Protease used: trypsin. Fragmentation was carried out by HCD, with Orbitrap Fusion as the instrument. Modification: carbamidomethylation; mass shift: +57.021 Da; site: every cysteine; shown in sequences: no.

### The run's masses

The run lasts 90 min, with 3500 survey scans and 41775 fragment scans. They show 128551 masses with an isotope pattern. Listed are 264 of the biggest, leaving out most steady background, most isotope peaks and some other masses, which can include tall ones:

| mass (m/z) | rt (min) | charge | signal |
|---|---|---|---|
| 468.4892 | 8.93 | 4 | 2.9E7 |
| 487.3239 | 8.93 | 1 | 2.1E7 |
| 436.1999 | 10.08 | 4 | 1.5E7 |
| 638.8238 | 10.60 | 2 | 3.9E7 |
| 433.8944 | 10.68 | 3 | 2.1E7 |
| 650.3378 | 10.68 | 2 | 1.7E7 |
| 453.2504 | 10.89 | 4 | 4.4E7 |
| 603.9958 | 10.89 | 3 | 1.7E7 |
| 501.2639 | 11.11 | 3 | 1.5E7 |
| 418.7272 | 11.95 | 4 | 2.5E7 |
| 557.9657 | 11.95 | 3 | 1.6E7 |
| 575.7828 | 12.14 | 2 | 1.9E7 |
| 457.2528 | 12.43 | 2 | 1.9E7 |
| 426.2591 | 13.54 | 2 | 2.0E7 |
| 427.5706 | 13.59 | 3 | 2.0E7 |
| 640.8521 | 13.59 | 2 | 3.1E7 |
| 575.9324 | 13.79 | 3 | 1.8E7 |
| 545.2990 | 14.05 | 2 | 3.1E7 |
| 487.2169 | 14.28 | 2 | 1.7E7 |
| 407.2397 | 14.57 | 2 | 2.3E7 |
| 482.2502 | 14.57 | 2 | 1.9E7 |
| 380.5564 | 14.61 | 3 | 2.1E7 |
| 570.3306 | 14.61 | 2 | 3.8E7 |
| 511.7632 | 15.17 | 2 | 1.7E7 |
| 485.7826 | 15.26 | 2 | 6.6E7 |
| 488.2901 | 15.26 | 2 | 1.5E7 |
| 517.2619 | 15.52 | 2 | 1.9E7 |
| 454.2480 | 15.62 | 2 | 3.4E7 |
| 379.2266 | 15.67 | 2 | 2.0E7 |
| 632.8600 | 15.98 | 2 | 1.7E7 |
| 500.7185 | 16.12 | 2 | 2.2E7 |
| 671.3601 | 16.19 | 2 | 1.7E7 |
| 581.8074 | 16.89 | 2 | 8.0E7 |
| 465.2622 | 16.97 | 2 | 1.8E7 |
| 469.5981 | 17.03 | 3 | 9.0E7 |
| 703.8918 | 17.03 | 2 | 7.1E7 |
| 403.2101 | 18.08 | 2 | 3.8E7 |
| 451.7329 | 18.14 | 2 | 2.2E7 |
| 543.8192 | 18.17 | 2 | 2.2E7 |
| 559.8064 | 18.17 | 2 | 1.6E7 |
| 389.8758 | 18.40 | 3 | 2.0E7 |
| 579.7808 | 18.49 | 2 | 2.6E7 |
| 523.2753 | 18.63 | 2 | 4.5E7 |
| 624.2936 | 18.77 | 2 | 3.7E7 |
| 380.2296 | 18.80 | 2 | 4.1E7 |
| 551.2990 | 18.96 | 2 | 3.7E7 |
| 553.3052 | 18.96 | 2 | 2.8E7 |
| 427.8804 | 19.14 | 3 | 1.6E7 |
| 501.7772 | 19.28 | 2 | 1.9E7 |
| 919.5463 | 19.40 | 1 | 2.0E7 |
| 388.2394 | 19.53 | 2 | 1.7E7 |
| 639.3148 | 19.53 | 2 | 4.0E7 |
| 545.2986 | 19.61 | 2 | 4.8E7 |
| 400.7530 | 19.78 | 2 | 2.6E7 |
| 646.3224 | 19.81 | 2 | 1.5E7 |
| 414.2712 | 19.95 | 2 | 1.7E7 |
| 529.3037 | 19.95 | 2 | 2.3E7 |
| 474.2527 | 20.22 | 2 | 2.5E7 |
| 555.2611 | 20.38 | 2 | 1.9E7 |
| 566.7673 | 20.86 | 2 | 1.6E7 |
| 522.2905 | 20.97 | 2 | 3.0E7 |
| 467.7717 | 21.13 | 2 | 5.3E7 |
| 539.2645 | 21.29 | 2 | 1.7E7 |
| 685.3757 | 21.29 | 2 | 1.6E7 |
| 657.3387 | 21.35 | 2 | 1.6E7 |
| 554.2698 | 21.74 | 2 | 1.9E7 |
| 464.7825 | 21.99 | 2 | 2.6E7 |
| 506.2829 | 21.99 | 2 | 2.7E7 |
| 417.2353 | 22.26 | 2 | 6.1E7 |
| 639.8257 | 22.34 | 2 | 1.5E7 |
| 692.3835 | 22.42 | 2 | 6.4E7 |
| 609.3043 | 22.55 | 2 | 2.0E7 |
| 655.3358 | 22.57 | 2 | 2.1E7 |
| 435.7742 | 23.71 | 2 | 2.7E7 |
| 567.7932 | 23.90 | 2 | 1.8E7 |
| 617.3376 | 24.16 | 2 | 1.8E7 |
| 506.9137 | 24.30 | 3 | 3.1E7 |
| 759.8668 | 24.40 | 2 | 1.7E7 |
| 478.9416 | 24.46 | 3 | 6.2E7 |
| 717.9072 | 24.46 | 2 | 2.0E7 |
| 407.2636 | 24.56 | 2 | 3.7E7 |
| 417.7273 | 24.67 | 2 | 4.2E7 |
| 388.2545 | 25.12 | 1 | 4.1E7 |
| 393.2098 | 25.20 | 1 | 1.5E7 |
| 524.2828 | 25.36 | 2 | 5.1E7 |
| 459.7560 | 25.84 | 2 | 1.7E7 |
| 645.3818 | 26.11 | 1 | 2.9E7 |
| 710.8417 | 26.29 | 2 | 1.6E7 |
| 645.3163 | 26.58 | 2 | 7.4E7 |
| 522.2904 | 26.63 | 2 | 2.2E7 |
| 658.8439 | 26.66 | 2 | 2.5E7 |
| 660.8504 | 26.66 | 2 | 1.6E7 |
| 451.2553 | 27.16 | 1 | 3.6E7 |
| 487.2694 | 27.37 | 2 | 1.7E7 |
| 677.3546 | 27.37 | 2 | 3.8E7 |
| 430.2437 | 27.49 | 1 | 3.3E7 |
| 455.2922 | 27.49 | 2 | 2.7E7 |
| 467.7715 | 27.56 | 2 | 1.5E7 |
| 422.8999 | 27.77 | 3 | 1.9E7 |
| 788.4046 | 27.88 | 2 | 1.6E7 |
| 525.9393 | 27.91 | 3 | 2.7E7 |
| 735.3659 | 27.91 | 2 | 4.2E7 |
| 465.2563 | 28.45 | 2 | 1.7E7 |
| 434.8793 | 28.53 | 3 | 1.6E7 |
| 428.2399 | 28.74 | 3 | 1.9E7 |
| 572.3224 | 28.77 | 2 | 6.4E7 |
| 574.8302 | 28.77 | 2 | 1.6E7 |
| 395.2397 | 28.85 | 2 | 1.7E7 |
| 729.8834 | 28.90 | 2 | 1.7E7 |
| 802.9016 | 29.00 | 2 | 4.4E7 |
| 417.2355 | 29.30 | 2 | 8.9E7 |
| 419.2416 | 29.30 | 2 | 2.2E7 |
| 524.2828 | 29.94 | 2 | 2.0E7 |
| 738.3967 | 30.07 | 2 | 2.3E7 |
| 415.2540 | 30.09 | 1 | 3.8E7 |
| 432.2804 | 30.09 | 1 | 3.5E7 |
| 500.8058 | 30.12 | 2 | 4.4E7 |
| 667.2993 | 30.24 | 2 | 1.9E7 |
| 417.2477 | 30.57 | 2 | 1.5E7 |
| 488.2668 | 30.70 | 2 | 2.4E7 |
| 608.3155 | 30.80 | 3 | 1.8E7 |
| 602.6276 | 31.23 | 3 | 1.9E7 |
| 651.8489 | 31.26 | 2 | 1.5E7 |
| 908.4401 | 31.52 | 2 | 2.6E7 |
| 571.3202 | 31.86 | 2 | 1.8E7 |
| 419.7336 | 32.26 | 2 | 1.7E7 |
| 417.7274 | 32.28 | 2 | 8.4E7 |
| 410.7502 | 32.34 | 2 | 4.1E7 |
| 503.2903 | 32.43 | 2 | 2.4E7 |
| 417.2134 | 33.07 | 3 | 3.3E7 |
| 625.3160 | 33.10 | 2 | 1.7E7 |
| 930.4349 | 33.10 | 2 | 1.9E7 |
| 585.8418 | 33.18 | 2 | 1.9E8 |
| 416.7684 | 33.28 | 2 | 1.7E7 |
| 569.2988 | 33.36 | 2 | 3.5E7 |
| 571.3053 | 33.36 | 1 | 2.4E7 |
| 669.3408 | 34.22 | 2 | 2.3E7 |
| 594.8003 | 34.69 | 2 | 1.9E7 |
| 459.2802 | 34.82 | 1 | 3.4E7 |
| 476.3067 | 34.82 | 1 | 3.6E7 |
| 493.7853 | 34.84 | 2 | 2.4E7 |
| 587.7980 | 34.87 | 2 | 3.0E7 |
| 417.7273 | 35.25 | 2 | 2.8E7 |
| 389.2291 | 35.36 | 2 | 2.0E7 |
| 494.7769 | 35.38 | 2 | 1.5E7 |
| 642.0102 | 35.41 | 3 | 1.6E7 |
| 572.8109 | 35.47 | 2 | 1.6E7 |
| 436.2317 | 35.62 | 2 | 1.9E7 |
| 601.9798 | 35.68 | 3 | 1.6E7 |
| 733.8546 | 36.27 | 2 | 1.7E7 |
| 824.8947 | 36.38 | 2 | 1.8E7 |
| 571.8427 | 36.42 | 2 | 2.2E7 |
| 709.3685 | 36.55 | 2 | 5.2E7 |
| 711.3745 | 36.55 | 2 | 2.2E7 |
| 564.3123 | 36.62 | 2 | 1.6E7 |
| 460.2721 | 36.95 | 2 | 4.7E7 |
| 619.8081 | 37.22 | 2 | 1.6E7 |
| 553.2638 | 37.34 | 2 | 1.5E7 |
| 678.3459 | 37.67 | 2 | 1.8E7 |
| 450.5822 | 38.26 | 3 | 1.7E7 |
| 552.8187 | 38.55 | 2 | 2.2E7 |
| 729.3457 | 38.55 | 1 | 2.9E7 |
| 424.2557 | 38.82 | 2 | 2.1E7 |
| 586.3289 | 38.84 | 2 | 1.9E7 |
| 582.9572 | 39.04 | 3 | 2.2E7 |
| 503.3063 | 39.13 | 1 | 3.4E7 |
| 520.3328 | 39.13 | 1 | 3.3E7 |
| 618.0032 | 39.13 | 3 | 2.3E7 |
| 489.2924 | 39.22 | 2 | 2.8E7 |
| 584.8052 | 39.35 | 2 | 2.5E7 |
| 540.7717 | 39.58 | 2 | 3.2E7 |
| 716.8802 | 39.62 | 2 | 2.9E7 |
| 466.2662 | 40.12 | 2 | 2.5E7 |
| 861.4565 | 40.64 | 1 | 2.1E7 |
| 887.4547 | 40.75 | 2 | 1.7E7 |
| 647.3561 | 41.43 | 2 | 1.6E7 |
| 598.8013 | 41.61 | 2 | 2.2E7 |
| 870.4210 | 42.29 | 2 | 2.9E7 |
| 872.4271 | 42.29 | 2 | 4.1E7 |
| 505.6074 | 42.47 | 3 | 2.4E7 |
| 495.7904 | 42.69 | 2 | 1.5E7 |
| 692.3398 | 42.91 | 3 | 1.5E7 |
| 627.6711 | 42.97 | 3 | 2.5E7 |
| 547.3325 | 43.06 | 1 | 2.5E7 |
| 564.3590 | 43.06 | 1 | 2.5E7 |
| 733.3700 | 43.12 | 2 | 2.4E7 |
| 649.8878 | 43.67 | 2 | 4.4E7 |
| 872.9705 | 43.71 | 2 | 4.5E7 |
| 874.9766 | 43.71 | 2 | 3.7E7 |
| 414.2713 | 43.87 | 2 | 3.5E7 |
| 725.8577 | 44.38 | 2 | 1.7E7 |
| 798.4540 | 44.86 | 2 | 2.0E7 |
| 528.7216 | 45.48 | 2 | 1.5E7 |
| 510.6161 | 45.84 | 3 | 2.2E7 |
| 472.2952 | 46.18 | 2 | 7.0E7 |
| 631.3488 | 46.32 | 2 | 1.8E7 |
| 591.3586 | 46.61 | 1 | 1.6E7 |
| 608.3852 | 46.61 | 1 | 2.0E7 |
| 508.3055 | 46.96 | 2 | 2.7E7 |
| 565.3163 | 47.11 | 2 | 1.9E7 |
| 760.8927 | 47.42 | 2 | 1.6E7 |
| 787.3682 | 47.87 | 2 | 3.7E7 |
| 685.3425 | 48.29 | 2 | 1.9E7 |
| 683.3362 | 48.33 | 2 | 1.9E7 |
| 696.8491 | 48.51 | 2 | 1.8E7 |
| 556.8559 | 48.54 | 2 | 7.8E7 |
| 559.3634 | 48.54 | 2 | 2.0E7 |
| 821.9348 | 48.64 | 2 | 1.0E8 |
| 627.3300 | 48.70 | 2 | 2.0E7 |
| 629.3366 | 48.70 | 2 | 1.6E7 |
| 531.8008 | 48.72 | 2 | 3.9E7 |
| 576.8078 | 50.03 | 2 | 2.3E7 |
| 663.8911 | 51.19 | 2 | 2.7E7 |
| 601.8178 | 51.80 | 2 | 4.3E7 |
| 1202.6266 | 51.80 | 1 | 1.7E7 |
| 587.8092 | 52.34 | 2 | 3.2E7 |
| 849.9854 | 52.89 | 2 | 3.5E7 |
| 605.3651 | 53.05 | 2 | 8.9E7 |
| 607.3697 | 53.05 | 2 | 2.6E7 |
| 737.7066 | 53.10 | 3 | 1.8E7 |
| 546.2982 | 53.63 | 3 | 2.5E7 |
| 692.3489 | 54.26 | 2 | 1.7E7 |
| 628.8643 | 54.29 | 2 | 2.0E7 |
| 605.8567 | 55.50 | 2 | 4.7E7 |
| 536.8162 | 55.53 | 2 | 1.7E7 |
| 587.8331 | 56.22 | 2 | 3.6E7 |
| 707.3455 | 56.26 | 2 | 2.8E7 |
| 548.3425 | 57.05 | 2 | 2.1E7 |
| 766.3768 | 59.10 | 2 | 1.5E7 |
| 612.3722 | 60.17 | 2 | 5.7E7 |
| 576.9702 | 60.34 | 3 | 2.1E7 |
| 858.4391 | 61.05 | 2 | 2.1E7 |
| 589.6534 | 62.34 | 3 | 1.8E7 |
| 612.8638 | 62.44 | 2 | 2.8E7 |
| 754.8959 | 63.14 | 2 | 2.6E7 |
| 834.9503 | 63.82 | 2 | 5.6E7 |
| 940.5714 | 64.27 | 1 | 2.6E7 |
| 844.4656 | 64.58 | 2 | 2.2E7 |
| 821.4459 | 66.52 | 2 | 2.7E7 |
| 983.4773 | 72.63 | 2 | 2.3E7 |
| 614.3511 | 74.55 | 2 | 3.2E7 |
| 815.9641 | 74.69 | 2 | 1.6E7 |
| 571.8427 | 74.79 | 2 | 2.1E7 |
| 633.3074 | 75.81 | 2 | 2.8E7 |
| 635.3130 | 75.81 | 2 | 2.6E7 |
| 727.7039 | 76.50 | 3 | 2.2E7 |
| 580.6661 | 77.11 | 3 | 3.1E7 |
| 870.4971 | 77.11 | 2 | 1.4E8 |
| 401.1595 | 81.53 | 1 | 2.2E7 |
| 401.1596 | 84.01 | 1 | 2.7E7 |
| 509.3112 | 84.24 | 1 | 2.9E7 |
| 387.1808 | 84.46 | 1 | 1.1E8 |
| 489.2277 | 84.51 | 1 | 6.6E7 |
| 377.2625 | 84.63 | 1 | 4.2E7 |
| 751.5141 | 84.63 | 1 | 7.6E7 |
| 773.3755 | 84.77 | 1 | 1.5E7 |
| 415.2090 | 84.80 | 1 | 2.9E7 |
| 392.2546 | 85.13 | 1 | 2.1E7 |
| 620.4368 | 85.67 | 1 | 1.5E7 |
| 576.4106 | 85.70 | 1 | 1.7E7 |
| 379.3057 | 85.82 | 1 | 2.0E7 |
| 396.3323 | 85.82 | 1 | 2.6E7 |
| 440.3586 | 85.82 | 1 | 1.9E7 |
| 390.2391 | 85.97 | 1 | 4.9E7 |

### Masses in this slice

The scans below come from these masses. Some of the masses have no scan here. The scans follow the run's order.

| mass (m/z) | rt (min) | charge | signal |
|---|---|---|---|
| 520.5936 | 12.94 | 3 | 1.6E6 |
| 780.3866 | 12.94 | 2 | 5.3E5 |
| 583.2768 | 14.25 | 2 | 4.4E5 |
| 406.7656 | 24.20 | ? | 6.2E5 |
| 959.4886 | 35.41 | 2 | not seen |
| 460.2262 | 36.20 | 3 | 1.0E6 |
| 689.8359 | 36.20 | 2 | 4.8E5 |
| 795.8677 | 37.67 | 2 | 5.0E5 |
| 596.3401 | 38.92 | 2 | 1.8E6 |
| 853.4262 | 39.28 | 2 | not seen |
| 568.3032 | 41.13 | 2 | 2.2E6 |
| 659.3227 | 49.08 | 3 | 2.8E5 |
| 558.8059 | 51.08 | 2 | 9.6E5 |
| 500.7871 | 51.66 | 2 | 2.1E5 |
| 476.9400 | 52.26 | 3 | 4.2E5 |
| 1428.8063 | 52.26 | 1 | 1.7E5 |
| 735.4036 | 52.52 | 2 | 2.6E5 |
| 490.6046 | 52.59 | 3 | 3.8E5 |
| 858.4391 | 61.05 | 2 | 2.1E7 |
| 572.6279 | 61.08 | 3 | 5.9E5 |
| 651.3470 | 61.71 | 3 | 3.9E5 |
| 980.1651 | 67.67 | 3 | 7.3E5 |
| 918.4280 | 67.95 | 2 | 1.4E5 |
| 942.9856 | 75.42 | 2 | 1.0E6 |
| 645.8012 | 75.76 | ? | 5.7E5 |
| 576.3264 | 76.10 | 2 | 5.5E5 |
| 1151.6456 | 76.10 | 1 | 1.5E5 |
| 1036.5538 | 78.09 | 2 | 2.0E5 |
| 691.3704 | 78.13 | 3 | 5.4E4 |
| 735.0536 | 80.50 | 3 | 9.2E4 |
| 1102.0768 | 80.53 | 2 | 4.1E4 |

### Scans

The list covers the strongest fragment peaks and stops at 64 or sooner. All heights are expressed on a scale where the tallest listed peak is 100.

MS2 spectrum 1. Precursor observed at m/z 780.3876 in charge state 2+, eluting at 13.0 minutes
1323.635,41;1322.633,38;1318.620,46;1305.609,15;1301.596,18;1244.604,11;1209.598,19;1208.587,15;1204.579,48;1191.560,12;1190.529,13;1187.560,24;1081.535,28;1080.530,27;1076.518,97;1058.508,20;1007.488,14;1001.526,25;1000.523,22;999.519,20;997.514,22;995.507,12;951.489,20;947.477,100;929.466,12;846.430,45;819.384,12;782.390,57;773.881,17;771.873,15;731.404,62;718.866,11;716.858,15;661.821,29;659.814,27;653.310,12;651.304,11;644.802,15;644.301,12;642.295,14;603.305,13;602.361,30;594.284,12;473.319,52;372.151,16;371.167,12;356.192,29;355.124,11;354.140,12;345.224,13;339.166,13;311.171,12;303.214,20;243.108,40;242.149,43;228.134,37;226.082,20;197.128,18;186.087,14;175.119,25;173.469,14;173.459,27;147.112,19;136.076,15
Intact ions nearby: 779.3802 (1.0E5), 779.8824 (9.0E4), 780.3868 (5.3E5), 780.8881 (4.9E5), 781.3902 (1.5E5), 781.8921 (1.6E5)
Matched peaks:
m/z 147.112: y1 +K
m/z 303.214: y2 +R
m/z 473.319: y4 +GL
m/z 602.361: y5 +E
m/z 731.404: y6 +E
m/z 846.430: y7 +D
m/z 947.477: y8 +T
m/z 1076.518: y9 +E
m/z 1204.579: y10 +Q
m/z 1318.620: y11 +N
m/z 659.814: y11++
m/z 242.149: b3 +GAI
m/z 356.192: b4 +N
m/z 929.466: y8-H2O
m/z 1058.508: y9-H2O
m/z 1187.560: y10-NH3
m/z 594.284: y10-NH3++
m/z 1301.596: y11-NH3
m/z 651.304: y11-NH3++
m/z 339.166: b4-NH3
m/z 771.873: precursor-NH3++
m/z 228.134: internal IN
m/z 243.108: internal NQ
m/z 354.140: internal NQE-H2O
m/z 372.151: internal NQE
Suggested sequence: GAINQETDEEGLRK
ID confidence: 99%

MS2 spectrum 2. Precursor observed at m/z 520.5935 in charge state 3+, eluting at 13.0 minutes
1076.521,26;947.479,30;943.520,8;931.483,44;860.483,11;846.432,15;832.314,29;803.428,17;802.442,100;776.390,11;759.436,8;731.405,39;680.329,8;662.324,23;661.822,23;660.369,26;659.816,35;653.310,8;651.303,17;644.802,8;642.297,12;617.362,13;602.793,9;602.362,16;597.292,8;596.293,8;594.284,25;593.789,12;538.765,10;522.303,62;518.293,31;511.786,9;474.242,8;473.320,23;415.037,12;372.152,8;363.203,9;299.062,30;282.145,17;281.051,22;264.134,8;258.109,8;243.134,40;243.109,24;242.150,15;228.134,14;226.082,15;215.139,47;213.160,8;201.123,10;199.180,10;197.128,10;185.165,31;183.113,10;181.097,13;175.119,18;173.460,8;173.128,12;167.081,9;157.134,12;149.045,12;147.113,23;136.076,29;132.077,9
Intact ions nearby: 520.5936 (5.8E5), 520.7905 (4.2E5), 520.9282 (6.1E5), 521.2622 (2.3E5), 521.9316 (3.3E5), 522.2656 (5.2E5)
The same neutral mass as scan 1, at another charge and at about the same time. Recurring here: scan 1's y1, y4, y5, y6, y7, y8, y9 and y11++.
Matched peaks:
m/z 147.113: y1 +K
m/z 473.320: y4 +GLR
m/z 602.362: y5 +E
m/z 731.405: y6 +E
m/z 846.432: y7 +D
m/z 947.479: y8 +T
m/z 474.242: y8++
m/z 1076.521: y9 +E
m/z 538.765: y9++
m/z 602.793: y10++ +Q
m/z 659.816: y11++ +N
m/z 242.150: b3 +GAI
m/z 593.789: y10-H2O++
m/z 594.284: y10-NH3++
m/z 651.303: y11-NH3++
m/z 372.152: internal NQE
Suggested sequence: GAINQETDEEGLRK
ID confidence: 99%

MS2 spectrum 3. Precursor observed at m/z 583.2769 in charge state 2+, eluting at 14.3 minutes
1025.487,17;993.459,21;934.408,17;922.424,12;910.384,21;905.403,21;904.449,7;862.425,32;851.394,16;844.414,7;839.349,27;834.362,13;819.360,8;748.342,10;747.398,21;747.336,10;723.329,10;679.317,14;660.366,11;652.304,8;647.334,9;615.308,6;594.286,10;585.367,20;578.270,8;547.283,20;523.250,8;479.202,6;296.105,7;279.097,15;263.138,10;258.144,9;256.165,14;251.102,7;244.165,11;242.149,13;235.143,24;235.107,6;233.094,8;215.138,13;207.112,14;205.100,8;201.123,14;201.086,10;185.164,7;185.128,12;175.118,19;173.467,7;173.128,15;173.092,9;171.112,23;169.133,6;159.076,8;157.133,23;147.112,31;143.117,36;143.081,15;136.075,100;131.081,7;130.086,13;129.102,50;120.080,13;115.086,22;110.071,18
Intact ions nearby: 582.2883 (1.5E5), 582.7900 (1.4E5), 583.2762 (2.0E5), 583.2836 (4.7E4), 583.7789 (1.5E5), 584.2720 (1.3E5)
Matched peaks:
m/z 175.118: y1 +R
m/z 479.202: y4 +CGS
m/z 578.270: y5 +V
m/z 679.317: y6 +T
m/z 839.349: y7 +C
m/z 910.384: y8 +A
m/z 143.081: b2 +AA
m/z 256.165: b3 +L
m/z 115.086: a2
Suggested sequence: AALACTVCGSR
ID confidence: 90%

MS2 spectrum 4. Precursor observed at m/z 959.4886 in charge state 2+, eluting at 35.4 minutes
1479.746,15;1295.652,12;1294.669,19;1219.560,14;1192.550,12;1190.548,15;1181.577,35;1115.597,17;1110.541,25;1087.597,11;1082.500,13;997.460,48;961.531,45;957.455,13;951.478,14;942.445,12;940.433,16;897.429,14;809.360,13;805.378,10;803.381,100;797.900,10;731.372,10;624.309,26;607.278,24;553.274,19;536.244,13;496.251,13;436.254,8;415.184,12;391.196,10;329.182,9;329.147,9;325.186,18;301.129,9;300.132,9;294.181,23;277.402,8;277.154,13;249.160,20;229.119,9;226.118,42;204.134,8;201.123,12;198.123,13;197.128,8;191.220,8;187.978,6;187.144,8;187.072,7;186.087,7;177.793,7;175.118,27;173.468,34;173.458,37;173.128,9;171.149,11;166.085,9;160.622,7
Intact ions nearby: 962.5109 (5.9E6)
Matched peaks:
m/z 175.118: y1 +R
m/z 803.381: y8
m/z 940.433: y9 +H
m/z 997.460: y10 +G
m/z 1110.541: y11 +L
m/z 1181.577: y12 +A
m/z 1294.669: y13 +I
m/z 1479.746: y16 +GGA
m/z 325.186: b3 +LNP
m/z 496.251: b5 +NG
m/z 553.274: b6 +G
m/z 624.309: b7 +A
m/z 1115.597: b12
m/z 731.372: y16-H2O++
m/z 536.244: b6-NH3
m/z 607.278: b7-NH3
m/z 1087.597: a12
m/z 186.087: internal GGA
m/z 197.128: internal PV
m/z 300.132: internal NGGA
Suggested sequence: LNPNGGAIALGHPVGASGCR
ID confidence: 99%

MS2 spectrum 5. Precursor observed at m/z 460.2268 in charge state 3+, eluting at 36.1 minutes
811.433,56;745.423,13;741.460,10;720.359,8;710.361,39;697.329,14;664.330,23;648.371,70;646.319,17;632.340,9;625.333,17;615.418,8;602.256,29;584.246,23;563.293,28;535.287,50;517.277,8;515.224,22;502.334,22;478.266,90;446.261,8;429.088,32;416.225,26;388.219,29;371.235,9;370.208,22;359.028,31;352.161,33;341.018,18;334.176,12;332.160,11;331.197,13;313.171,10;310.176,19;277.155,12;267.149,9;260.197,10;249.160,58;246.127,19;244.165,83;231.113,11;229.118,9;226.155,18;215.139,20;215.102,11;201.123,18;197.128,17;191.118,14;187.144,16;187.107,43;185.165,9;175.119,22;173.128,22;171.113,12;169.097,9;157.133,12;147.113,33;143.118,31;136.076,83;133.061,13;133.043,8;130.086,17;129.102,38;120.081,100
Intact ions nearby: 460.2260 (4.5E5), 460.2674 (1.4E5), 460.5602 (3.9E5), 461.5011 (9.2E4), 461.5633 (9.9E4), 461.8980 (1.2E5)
Matched peaks:
m/z 147.113: y1 +K
m/z 244.165: y2 +P
m/z 331.197: y3 +S
m/z 388.219: y4 +G
m/z 535.287: y5 +F
m/z 664.330: y6 +E
m/z 215.102: b2 +DV
m/z 352.161: b3 +H
m/z 515.224: b4 +Y
m/z 602.256: b5 +S
m/z 129.102: y1-H2O
m/z 130.086: y1-NH3
m/z 226.155: y2-H2O
m/z 370.208: y4-H2O
m/z 517.277: y5-H2O
m/z 646.319: y6-H2O
m/z 584.246: b5-H2O
m/z 697.329: b6-H2O
m/z 187.107: a2
m/z 173.128: internal SI-CO
m/z 201.123: internal SI
m/z 120.081: immonium F
m/z 136.076: immonium Y
Suggested sequence: DVHYSIEFGSPK
ID confidence: 99%

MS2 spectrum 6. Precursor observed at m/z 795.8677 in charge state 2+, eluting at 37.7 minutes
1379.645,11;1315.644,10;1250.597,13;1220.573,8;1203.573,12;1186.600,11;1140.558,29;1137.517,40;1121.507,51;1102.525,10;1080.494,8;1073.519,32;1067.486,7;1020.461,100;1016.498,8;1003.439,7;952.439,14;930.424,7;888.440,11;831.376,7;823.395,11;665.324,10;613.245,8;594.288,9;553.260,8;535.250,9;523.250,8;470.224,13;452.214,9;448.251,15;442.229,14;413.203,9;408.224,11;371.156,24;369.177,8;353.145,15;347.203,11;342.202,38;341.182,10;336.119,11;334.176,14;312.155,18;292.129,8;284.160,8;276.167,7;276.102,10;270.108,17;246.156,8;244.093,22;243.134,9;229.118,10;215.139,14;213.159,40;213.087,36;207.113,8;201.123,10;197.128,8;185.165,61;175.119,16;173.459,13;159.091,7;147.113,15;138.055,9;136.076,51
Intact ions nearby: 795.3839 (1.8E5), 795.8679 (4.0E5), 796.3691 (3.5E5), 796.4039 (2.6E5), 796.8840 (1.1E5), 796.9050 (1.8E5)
Matched peaks: -
Suggested sequence: unknown

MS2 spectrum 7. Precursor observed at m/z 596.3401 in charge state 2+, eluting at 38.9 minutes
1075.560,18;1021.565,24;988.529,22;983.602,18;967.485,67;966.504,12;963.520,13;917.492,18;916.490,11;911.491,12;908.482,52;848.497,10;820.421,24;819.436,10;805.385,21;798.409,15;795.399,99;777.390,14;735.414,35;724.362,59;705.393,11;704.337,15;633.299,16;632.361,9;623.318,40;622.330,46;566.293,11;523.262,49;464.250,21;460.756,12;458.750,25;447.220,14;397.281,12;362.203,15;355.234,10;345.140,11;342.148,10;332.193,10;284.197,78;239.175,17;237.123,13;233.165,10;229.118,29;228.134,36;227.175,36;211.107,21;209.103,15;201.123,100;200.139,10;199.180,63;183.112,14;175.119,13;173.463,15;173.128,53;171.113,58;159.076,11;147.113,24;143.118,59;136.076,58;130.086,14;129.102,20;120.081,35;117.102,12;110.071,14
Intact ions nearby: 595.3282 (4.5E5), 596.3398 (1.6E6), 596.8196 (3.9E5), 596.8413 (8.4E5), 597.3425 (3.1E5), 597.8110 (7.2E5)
Matched peaks:
m/z 147.113: y1 +K
m/z 362.203: y4 +GAS
m/z 566.293: y6 +GF
m/z 623.318: y7 +G
m/z 724.362: y8 +T
m/z 795.399: y9 +A
m/z 908.482: y10 +L
m/z 1021.565: y11 +L
m/z 171.113: b2 +AV
m/z 284.197: b3 +L
m/z 397.281: b4 +L
m/z 129.102: y1-H2O
m/z 130.086: y1-NH3
m/z 777.390: y9-H2O
m/z 143.118: a2
m/z 120.081: immonium F
Suggested sequence: AVLLATGGFGASK
ID confidence: 85%
Close rivals: AVILATGGFGASK, probability 10%
Mass alone cannot separate the I and L versions.

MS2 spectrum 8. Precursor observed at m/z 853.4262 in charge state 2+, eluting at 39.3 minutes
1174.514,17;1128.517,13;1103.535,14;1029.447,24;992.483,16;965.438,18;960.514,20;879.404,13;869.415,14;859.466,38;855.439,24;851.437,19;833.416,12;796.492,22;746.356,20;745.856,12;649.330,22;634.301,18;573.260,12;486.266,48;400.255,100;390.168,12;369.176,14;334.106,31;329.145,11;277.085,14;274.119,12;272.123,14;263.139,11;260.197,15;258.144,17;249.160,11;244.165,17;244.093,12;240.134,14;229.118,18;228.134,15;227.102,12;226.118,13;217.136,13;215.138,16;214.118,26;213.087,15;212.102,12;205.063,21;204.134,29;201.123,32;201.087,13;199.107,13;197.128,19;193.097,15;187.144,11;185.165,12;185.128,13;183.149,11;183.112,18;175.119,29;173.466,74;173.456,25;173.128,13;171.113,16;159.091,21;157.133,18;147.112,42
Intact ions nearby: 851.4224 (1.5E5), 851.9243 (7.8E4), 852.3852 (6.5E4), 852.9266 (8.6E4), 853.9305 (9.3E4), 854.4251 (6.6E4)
Matched peaks:
m/z 147.112: y1 +K
m/z 486.266: y4 +PNQ
m/z 649.330: y5 +Y
m/z 859.466: y7 +PI
m/z 960.514: y8 +T
m/z 185.128: b2 +AI
m/z 258.144: y2-NH3
m/z 157.133: a2
Suggested sequence: AIDGM[Oxidation]EITPIYPNQK
ID confidence: 90%

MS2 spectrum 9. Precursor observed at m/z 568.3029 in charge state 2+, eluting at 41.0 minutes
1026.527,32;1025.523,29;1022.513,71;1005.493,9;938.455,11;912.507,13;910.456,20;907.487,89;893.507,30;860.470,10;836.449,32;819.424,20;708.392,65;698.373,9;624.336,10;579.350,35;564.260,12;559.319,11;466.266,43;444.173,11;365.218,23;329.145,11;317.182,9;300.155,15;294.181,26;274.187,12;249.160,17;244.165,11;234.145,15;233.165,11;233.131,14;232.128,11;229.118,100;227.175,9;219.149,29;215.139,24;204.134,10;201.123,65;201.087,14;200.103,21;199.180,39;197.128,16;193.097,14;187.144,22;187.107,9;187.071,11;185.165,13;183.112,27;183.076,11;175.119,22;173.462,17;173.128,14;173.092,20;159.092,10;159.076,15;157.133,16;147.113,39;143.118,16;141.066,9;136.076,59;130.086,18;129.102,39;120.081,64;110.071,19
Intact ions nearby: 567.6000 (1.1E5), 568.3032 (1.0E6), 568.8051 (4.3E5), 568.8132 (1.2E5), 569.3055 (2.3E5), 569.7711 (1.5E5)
Matched peaks:
m/z 147.113: y1 +K
m/z 294.181: y2 +F
m/z 365.218: y3 +A
m/z 466.266: y4 +T
m/z 579.350: y5 +I
m/z 708.392: y6 +E
m/z 836.449: y7 +Q
m/z 907.487: y8 +A
m/z 1022.513: y9 +D
m/z 229.118: b2 +ID
m/z 300.155: b3 +A
m/z 129.102: y1-H2O
m/z 130.086: y1-NH3
m/z 819.424: y7-NH3
m/z 1005.493: y9-NH3
m/z 201.123: a2
m/z 159.076: internal DA-CO
m/z 173.092: internal TA
m/z 187.071: internal DA
m/z 187.144: internal IT-CO
m/z 197.128: internal IT-H2O
m/z 200.103: internal AQ
m/z 215.139: internal IT
m/z 329.145: internal AQE
m/z 444.173: internal DAQE
m/z 120.081: immonium F
Suggested sequence: IDAQEITAFK
ID confidence: 99%

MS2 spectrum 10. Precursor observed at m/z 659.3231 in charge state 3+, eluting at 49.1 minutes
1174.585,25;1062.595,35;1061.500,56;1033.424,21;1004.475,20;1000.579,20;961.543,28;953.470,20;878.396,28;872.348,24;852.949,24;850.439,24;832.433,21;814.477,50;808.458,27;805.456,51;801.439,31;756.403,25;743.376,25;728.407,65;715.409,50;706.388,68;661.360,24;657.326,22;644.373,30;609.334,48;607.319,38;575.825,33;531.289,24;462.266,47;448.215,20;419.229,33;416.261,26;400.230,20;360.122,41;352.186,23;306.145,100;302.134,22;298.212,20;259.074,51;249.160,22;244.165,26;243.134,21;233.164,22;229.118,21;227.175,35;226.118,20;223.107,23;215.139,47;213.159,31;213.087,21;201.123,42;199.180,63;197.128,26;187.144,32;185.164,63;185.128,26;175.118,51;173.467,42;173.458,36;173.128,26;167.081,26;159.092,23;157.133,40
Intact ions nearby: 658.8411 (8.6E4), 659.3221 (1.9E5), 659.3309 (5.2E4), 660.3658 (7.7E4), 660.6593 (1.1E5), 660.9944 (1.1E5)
Matched peaks:
m/z 175.118: y1 +R
m/z 416.261: y3 +QI
m/z 531.289: y4 +D
m/z 644.373: y5 +L
m/z 715.409: y6 +A
m/z 814.477: y7 +V
m/z 961.543: y8 +F
m/z 1062.595: y9 +T
m/z 743.376: y13++
m/z 850.439: y15++ +TL
m/z 213.087: b2-CH4SO
m/z 259.074: b2-H2O
m/z 360.122: b3-H2O
m/z 419.229: internal TFVA
Suggested sequence: EM[Oxidation]TLNDGHTFVALDQIR
ID confidence: 99%

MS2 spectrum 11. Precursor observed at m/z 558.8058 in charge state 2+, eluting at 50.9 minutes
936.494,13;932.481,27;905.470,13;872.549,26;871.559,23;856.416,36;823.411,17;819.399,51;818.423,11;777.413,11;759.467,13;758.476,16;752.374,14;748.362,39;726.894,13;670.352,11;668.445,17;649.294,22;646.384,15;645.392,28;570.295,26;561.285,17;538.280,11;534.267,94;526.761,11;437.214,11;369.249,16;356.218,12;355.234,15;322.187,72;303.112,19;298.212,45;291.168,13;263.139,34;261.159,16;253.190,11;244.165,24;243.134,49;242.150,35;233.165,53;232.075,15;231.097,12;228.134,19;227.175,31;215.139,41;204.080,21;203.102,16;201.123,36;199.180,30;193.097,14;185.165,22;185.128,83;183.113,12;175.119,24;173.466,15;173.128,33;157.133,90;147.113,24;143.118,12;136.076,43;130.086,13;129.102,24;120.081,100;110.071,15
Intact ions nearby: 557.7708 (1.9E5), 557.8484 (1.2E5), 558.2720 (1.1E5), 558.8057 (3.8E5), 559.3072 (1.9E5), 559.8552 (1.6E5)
Matched peaks:
m/z 175.119: y1 +R
m/z 322.187: y2 +F
m/z 437.214: y3 +D
m/z 534.267: y4 +P
m/z 649.294: y5 +D
m/z 748.362: y6 +V
m/z 819.399: y7 +A
m/z 932.481: y8 +L
m/z 185.128: b2 +AL
m/z 298.212: b3 +L
m/z 369.249: b4 +A
m/z 777.413: b8-H2O
m/z 157.133: a2
m/z 120.081: immonium F
Suggested sequence: ALLAVDPDFR
ID confidence: 99%

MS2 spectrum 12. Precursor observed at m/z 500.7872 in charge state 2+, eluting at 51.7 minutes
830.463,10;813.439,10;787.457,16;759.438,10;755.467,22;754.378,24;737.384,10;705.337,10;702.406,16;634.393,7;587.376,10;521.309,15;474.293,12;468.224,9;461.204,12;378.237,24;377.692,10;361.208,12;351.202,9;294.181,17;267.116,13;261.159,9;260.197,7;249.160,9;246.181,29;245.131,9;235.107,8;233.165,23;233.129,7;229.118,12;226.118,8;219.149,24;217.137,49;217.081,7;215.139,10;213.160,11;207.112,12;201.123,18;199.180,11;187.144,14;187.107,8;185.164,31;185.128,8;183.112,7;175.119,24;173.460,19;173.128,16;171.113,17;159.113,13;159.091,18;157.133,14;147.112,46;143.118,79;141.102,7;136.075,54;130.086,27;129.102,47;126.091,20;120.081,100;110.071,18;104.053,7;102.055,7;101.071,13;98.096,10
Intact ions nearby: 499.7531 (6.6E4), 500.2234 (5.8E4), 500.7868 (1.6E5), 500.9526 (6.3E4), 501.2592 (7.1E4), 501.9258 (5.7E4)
Matched peaks:
m/z 147.112: y1 +K
m/z 246.181: y2 +V
m/z 361.208: y3 +D
m/z 474.293: y4 +L
m/z 587.376: y5 +I
m/z 702.406: y6 +D
m/z 830.463: y7 +Q
m/z 171.113: b2 +GI
m/z 129.102: y1-H2O
m/z 130.086: y1-NH3
m/z 813.439: y7-NH3
m/z 737.384: b7-H2O
m/z 143.118: a2
m/z 101.071: immonium Q
Suggested sequence: GIQDILDVK
ID confidence: 98%

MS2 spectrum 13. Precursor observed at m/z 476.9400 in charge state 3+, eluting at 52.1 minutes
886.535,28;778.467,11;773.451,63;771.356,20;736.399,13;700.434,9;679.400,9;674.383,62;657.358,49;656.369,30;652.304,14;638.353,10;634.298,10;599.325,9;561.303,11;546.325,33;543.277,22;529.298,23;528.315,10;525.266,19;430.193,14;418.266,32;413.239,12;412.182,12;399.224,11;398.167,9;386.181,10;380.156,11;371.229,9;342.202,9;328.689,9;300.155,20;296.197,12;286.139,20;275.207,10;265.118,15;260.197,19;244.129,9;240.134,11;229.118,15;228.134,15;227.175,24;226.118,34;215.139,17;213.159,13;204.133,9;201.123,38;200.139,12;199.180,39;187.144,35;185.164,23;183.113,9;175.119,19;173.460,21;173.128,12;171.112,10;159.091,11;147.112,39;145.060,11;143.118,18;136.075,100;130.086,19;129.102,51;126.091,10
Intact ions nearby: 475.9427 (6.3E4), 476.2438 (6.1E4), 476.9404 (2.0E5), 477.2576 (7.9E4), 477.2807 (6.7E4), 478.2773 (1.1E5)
Matched peaks:
m/z 147.112: y1 +K
m/z 260.197: y2 +L
m/z 418.266: y4 +GT
m/z 546.325: y5 +Q
m/z 674.383: y6 +Q
m/z 773.451: y7 +V
m/z 886.535: y8 +L
m/z 145.060: b2 +GS
m/z 244.129: b3 +V
m/z 430.193: b5 +AD
m/z 543.277: b6 +I
m/z 129.102: y1-H2O
m/z 130.086: y1-NH3
m/z 201.123: y4-NH3++
m/z 528.315: y5-H2O
m/z 529.298: y5-NH3
m/z 657.358: y6-NH3
m/z 328.689: y6-H2O++
m/z 226.118: b3-H2O
m/z 412.182: b5-H2O
m/z 525.266: b6-H2O
m/z 638.353: b7-H2O
m/z 143.118: internal VA-CO
m/z 171.112: internal VA
m/z 185.164: internal LV-CO
m/z 187.144: internal TL-CO
m/z 199.180: internal IL-CO
m/z 200.139: internal VQ-CO
m/z 213.159: internal LV
m/z 215.139: internal TL
m/z 227.175: internal IL
m/z 228.134: internal VQ
m/z 229.118: internal DI
m/z 286.139: internal VAD
m/z 300.155: internal ADI
m/z 342.202: internal DIL
m/z 399.224: internal VADI
m/z 413.239: internal ADIL
Suggested sequence: GSVADILVQQGTLK
ID confidence: 99%

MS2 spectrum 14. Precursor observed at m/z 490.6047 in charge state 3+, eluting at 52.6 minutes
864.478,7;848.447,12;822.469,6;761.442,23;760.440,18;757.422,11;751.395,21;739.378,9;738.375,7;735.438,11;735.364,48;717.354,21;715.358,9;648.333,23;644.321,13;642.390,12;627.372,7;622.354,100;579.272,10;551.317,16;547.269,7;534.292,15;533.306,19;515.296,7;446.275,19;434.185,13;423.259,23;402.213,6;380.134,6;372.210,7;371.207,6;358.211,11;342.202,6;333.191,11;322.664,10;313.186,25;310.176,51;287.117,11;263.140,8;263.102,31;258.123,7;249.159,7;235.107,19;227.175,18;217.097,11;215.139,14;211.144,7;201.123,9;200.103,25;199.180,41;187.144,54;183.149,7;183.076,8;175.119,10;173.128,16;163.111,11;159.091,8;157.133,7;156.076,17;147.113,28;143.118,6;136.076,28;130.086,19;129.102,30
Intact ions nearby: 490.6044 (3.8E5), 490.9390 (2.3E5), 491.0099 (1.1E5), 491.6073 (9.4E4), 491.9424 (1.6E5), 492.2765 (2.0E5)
Matched peaks:
m/z 147.113: y1 +K
m/z 310.176: y2 +Y
m/z 423.259: y3 +I
m/z 551.317: y4 +Q
m/z 622.354: y5 +A
m/z 735.438: y6 +I
m/z 822.469: y7 +S
m/z 333.191: b3 +KGF
m/z 446.275: b4 +L
m/z 533.306: b5 +S
m/z 648.333: b6 +D
m/z 735.364: b7 +S
m/z 848.447: b8 +I
m/z 129.102: y1-H2O
m/z 130.086: y1-NH3
m/z 534.292: y4-NH3
m/z 515.296: b5-H2O
m/z 717.354: b7-H2O
m/z 173.128: internal LS-CO
m/z 200.103: internal AQ
m/z 201.123: internal LS
m/z 313.186: internal IAQ
m/z 136.076: immonium Y
Suggested sequence: KGFLSDSIAQIYK
ID confidence: 99%

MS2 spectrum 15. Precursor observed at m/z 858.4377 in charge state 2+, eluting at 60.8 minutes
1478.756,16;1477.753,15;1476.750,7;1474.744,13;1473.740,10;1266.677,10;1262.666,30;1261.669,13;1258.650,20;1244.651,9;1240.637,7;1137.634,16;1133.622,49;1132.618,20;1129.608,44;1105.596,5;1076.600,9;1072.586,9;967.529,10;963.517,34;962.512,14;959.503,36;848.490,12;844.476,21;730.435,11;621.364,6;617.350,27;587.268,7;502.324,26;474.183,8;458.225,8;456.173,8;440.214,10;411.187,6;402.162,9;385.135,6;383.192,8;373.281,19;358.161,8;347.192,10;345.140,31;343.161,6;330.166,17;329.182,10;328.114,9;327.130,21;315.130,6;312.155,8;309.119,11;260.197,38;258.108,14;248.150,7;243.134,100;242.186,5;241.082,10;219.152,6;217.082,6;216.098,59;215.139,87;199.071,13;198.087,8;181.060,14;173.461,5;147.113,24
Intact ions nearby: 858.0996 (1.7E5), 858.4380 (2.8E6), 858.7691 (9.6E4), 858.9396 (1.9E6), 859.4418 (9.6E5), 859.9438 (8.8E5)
Matched peaks:
m/z 147.113: y1 +K
m/z 260.197: y2 +L
m/z 373.281: y3 +I
m/z 502.324: y4 +E
m/z 617.350: y5 +D
m/z 730.435: y6 +I
m/z 844.476: y7 +N
m/z 959.503: y8 +D
m/z 1072.586: y9 +I
m/z 1129.608: y10 +G
m/z 1258.650: y11 +E
m/z 1473.740: y13 +SQ
m/z 243.134: b2 +IE
m/z 330.166: b3 +S
m/z 458.225: b4 +Q
m/z 587.268: b5 +E
m/z 242.186: y2-H2O
m/z 1240.637: y11-H2O
m/z 312.155: b3-H2O
m/z 440.214: b4-H2O
m/z 215.139: a2
m/z 198.087: internal SQ-H2O
m/z 199.071: internal ES-H2O
m/z 216.098: internal SQ
m/z 217.082: internal ES
m/z 258.108: internal QE
m/z 315.130: internal QEG
m/z 327.130: internal ESQ-H2O
m/z 343.161: internal IDN
m/z 345.140: internal ESQ
m/z 358.161: internal IDE
m/z 402.162: internal SQEG
m/z 474.183: internal ESQE
m/z 1474.744: y13 iso1
Suggested sequence: IESQEGIDNIDEILK
ID confidence: 99%

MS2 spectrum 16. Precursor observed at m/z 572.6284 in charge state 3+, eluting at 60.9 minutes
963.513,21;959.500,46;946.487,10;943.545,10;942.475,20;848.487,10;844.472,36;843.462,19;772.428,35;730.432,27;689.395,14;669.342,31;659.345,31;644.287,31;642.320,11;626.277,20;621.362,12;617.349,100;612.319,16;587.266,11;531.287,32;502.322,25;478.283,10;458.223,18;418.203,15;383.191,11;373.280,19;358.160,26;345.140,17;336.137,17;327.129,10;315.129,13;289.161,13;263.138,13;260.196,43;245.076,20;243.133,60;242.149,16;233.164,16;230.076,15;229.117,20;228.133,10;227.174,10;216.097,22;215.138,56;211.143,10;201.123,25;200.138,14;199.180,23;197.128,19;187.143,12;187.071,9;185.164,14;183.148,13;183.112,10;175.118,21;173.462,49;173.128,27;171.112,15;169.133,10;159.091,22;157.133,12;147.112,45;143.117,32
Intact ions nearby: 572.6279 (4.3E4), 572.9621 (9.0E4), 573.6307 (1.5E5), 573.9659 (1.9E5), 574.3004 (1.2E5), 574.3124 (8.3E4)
The same neutral mass as scan 15, in a different charge state and at about the same time. The peaks in common include that scan's y1, y2, y3, y4, y5, y6, y7 and y8.
Matched peaks:
m/z 147.112: y1 +K
m/z 260.196: y2 +L
m/z 373.280: y3 +I
m/z 187.143: y3++
m/z 502.322: y4 +E
m/z 617.349: y5 +D
m/z 730.432: y6 +I
m/z 844.472: y7 +N
m/z 959.500: y8 +D
m/z 243.133: b2 +IE
m/z 458.223: b4 +SQ
m/z 587.266: b5 +E
m/z 644.287: b6 +G
m/z 942.475: y8-NH3
m/z 626.277: b6-H2O
m/z 215.138: a2
m/z 143.117: internal GI-CO
m/z 171.112: internal GI
m/z 187.071: internal EG
m/z 199.180: internal IL-CO
m/z 200.138: internal NI-CO
m/z 201.123: internal ID-CO
m/z 216.097: internal SQ
m/z 227.174: internal IL
m/z 228.133: internal NI
m/z 229.117: internal ID
m/z 230.076: internal DN
m/z 245.076: internal DE
m/z 315.129: internal QEG
m/z 327.129: internal ESQ-H2O
m/z 345.140: internal ESQ
m/z 358.160: internal IDE
Suggested sequence: IESQEGIDNIDEILK
ID confidence: 99%

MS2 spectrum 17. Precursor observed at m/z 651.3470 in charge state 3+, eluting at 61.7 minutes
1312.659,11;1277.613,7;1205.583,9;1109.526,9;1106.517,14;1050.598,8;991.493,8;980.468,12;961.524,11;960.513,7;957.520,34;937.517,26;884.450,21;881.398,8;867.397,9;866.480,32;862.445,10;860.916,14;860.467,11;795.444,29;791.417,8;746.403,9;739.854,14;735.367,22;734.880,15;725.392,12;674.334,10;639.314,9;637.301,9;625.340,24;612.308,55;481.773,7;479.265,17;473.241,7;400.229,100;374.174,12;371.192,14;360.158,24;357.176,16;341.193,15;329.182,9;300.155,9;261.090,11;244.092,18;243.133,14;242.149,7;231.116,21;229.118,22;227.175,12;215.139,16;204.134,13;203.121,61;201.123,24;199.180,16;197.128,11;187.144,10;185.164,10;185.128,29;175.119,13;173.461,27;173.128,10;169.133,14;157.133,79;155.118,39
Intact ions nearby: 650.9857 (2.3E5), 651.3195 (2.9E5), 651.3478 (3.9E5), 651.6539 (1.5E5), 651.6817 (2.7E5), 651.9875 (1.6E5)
Matched peaks:
m/z 204.134: y2 +GK
m/z 341.193: y3 +H
m/z 625.340: y6 +GNI
m/z 795.444: y8 +GI
m/z 866.480: y9 +A
m/z 937.517: y10 +A
m/z 1050.598: y11 +L
m/z 1312.659: y13 +DM[Oxidation]
m/z 734.880: y15++ +GV
m/z 791.417: y16++ +L
m/z 884.450: y18++ +AD
m/z 185.128: b2 +AI
m/z 371.192: b4 +AD
m/z 157.133: a2
m/z 242.149: internal AGI
m/z 300.155: internal IAD
m/z 357.176: internal ADLG
Suggested sequence: AIADLGVDM[Oxidation]LAAGIGNIHGK
ID confidence: 99%

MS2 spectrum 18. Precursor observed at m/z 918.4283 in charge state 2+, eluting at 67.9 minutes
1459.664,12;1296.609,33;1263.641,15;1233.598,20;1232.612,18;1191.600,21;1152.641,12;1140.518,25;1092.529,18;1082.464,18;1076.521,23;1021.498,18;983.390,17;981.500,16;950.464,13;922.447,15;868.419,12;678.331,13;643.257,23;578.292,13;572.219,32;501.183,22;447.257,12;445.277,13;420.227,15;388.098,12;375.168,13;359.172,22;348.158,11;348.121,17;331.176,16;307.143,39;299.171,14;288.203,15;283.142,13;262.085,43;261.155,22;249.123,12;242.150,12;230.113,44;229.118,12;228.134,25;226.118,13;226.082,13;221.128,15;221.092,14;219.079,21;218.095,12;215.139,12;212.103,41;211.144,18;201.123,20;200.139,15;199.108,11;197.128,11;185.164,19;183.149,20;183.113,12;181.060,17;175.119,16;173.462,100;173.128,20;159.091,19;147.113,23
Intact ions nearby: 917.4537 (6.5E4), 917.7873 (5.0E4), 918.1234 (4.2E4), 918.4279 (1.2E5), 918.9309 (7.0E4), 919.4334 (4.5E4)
Matched peaks:
m/z 147.113: y1 +K
m/z 307.143: y2 +C
m/z 420.227: y3 +I
m/z 922.447: y7
m/z 1140.518: y9 +AM[Oxidation]
m/z 1296.609: y11 +GV
m/z 1459.664: y12 +Y
m/z 230.113: b3 +GAT
m/z 1076.521: y9-CH4SO
m/z 1232.612: y11-CH4SO
m/z 212.103: b3-H2O
m/z 359.172: b4-H2O
m/z 228.134: internal GVA
m/z 375.168: internal CLT
Suggested sequence: GATFYGVAM[Oxidation]CLTQICK
ID confidence: 99%

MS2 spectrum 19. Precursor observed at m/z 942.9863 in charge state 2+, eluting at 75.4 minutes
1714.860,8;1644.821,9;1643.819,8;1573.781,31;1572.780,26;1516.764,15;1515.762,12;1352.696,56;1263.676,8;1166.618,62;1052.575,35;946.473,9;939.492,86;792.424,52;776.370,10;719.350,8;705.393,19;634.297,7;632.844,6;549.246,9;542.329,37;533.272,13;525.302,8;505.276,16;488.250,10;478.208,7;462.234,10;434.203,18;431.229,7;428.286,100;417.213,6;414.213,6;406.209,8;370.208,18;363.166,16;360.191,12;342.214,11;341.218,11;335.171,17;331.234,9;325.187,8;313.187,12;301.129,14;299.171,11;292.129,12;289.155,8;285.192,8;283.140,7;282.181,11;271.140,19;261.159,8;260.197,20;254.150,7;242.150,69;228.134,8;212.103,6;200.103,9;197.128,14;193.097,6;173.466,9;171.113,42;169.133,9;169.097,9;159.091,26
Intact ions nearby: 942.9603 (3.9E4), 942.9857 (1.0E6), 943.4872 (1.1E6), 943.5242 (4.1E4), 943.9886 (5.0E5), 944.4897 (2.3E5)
Matched peaks: -
Suggested sequence: no confident match

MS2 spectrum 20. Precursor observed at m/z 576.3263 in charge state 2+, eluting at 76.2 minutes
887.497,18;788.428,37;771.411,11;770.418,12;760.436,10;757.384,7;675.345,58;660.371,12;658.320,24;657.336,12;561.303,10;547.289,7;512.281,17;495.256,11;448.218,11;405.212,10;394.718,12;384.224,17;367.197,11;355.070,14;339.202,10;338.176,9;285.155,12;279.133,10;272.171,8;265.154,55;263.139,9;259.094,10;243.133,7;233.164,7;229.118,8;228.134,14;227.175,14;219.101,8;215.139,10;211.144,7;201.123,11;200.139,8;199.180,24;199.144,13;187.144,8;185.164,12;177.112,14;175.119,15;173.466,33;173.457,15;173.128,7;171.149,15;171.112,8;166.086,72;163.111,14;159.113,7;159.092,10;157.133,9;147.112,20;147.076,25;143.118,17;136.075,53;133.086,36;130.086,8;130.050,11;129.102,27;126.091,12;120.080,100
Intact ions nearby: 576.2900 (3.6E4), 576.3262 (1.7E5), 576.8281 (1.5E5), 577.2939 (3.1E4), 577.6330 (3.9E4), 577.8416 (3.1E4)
Matched peaks:
m/z 166.086: y1 +F
m/z 265.154: y2 +V
m/z 228.134: b2 +QV
m/z 285.155: b3 +G
m/z 384.224: b4 +V
m/z 512.281: b5 +Q
m/z 675.345: b6 +Y
m/z 788.428: b7 +I
m/z 887.497: b8 +V
m/z 367.197: b4-NH3
m/z 495.256: b5-NH3
m/z 657.336: b6-H2O
m/z 658.320: b6-NH3
m/z 770.418: b7-H2O
m/z 200.139: a2
m/z 760.436: a7
m/z 171.149: internal VV-CO
m/z 199.144: internal VV
m/z 405.212: internal QYI
m/z 448.218: internal GVQY
m/z 120.080: immonium F
m/z 136.075: immonium Y
Suggested sequence: QVGVQYIVVF
ID confidence: 99%

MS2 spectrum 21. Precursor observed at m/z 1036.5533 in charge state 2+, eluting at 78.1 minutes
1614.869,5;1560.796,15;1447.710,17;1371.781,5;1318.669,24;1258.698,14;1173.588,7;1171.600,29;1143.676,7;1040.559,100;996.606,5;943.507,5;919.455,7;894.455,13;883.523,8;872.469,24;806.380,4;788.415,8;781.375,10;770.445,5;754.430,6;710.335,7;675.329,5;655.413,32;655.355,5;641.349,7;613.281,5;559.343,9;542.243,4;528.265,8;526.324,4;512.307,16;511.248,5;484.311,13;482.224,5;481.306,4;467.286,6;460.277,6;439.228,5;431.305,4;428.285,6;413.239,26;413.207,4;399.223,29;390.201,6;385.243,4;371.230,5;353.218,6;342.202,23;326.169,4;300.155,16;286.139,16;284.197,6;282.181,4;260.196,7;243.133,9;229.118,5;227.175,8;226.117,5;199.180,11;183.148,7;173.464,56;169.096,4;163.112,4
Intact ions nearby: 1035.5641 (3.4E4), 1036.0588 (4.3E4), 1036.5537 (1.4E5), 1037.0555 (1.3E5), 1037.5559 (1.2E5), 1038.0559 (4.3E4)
Matched peaks:
m/z 260.196: y2 +IK
m/z 460.277: y4 +EA
m/z 559.343: y5 +V
m/z 872.469: y8 +PTD
m/z 943.507: y9 +A
m/z 1040.559: y10 +P
m/z 1171.600: y11 +M
m/z 1318.669: y12 +F
m/z 1447.710: y13 +E
m/z 1560.796: y14 +L
m/z 227.175: b2 +LL
m/z 342.202: b3 +D
m/z 413.239: b4 +A
m/z 512.307: b5 +V
m/z 754.430: b7 +LE
m/z 199.180: a2
m/z 385.243: a4
m/z 484.311: a5
m/z 169.096: internal PA
m/z 229.118: internal LD
m/z 243.133: internal LE
m/z 284.197: internal AVL
m/z 286.139: internal DAV
m/z 300.155: internal LDA
m/z 390.201: internal LEF
m/z 399.223: internal LDAV
m/z 482.224: internal PAPTD
m/z 542.243: internal PTDVE
m/z 613.281: internal PTDVEA
Suggested sequence: LLDAVLEFMPAPTDVEAIK
ID confidence: 99%

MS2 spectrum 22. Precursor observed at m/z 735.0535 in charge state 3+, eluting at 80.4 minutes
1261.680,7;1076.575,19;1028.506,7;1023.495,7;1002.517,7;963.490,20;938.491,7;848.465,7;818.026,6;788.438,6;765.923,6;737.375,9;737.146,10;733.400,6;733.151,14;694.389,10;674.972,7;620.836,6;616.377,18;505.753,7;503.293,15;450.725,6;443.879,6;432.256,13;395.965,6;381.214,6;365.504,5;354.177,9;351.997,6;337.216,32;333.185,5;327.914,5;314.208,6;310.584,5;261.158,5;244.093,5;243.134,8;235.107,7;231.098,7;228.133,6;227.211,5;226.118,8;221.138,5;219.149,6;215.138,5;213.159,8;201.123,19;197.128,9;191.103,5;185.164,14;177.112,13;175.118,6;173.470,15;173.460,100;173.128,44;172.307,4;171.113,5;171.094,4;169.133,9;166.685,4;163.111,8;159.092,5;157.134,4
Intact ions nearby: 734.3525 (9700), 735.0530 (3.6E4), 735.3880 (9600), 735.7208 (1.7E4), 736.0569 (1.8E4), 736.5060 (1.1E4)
Matched peaks:
m/z 175.118: y1 +R
m/z 432.256: y4 +SGL
m/z 503.293: y5 +A
m/z 616.377: y6 +L
m/z 848.465: y8 +TM
m/z 963.490: y9 +D
m/z 1076.575: y10 +I
m/z 213.159: b2 +VL
m/z 314.208: b3 +T
m/z 1028.506: b9
m/z 185.164: a2
m/z 354.177: internal PQQ
Suggested sequence: VLTEMTPQQVIDTMLASGLR
ID confidence: 99%

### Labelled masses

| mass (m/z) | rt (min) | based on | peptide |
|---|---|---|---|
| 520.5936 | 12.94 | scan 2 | GAINQETDEEGLRK |
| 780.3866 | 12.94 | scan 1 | GAINQETDEEGLRK |
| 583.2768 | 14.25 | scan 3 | AALACTVCGSR |
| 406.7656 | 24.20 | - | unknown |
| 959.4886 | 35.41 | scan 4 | LNPNGGAIALGHPVGASGCR |
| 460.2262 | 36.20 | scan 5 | DVHYSIEFGSPK |
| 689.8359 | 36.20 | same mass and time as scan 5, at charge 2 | DVHYSIEFGSPK |
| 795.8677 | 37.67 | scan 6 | unknown |
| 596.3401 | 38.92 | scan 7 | AVLLATGGFGASK |
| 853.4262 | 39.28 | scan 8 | AIDGM[Oxidation]EITPIYPNQK |
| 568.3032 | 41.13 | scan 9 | IDAQEITAFK |
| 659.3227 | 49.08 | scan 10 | EM[Oxidation]TLNDGHTFVALDQIR |
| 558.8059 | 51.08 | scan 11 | ALLAVDPDFR |
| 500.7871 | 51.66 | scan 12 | GIQDILDVK |
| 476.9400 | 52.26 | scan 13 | GSVADILVQQGTLK |
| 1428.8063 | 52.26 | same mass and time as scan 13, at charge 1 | GSVADILVQQGTLK |
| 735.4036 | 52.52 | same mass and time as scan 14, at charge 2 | KGFLSDSIAQIYK |
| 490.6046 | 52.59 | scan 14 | KGFLSDSIAQIYK |
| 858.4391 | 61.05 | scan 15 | IESQEGIDNIDEILK |
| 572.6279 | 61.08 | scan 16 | IESQEGIDNIDEILK |
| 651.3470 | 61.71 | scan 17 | AIADLGVDM[Oxidation]LAAGIGNIHGK |
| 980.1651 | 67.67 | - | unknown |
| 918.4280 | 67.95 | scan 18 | GATFYGVAM[Oxidation]CLTQICK |
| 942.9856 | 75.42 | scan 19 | unknown |
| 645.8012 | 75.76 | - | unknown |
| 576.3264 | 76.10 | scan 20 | QVGVQYIVVF |
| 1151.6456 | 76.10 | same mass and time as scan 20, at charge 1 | QVGVQYIVVF |
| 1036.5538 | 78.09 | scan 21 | LLDAVLEFMPAPTDVEAIK |
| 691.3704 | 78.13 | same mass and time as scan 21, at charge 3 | LLDAVLEFMPAPTDVEAIK |
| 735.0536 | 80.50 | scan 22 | VLTEMTPQQVIDTMLASGLR |
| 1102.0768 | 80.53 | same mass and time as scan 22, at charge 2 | VLTEMTPQQVIDTMLASGLR |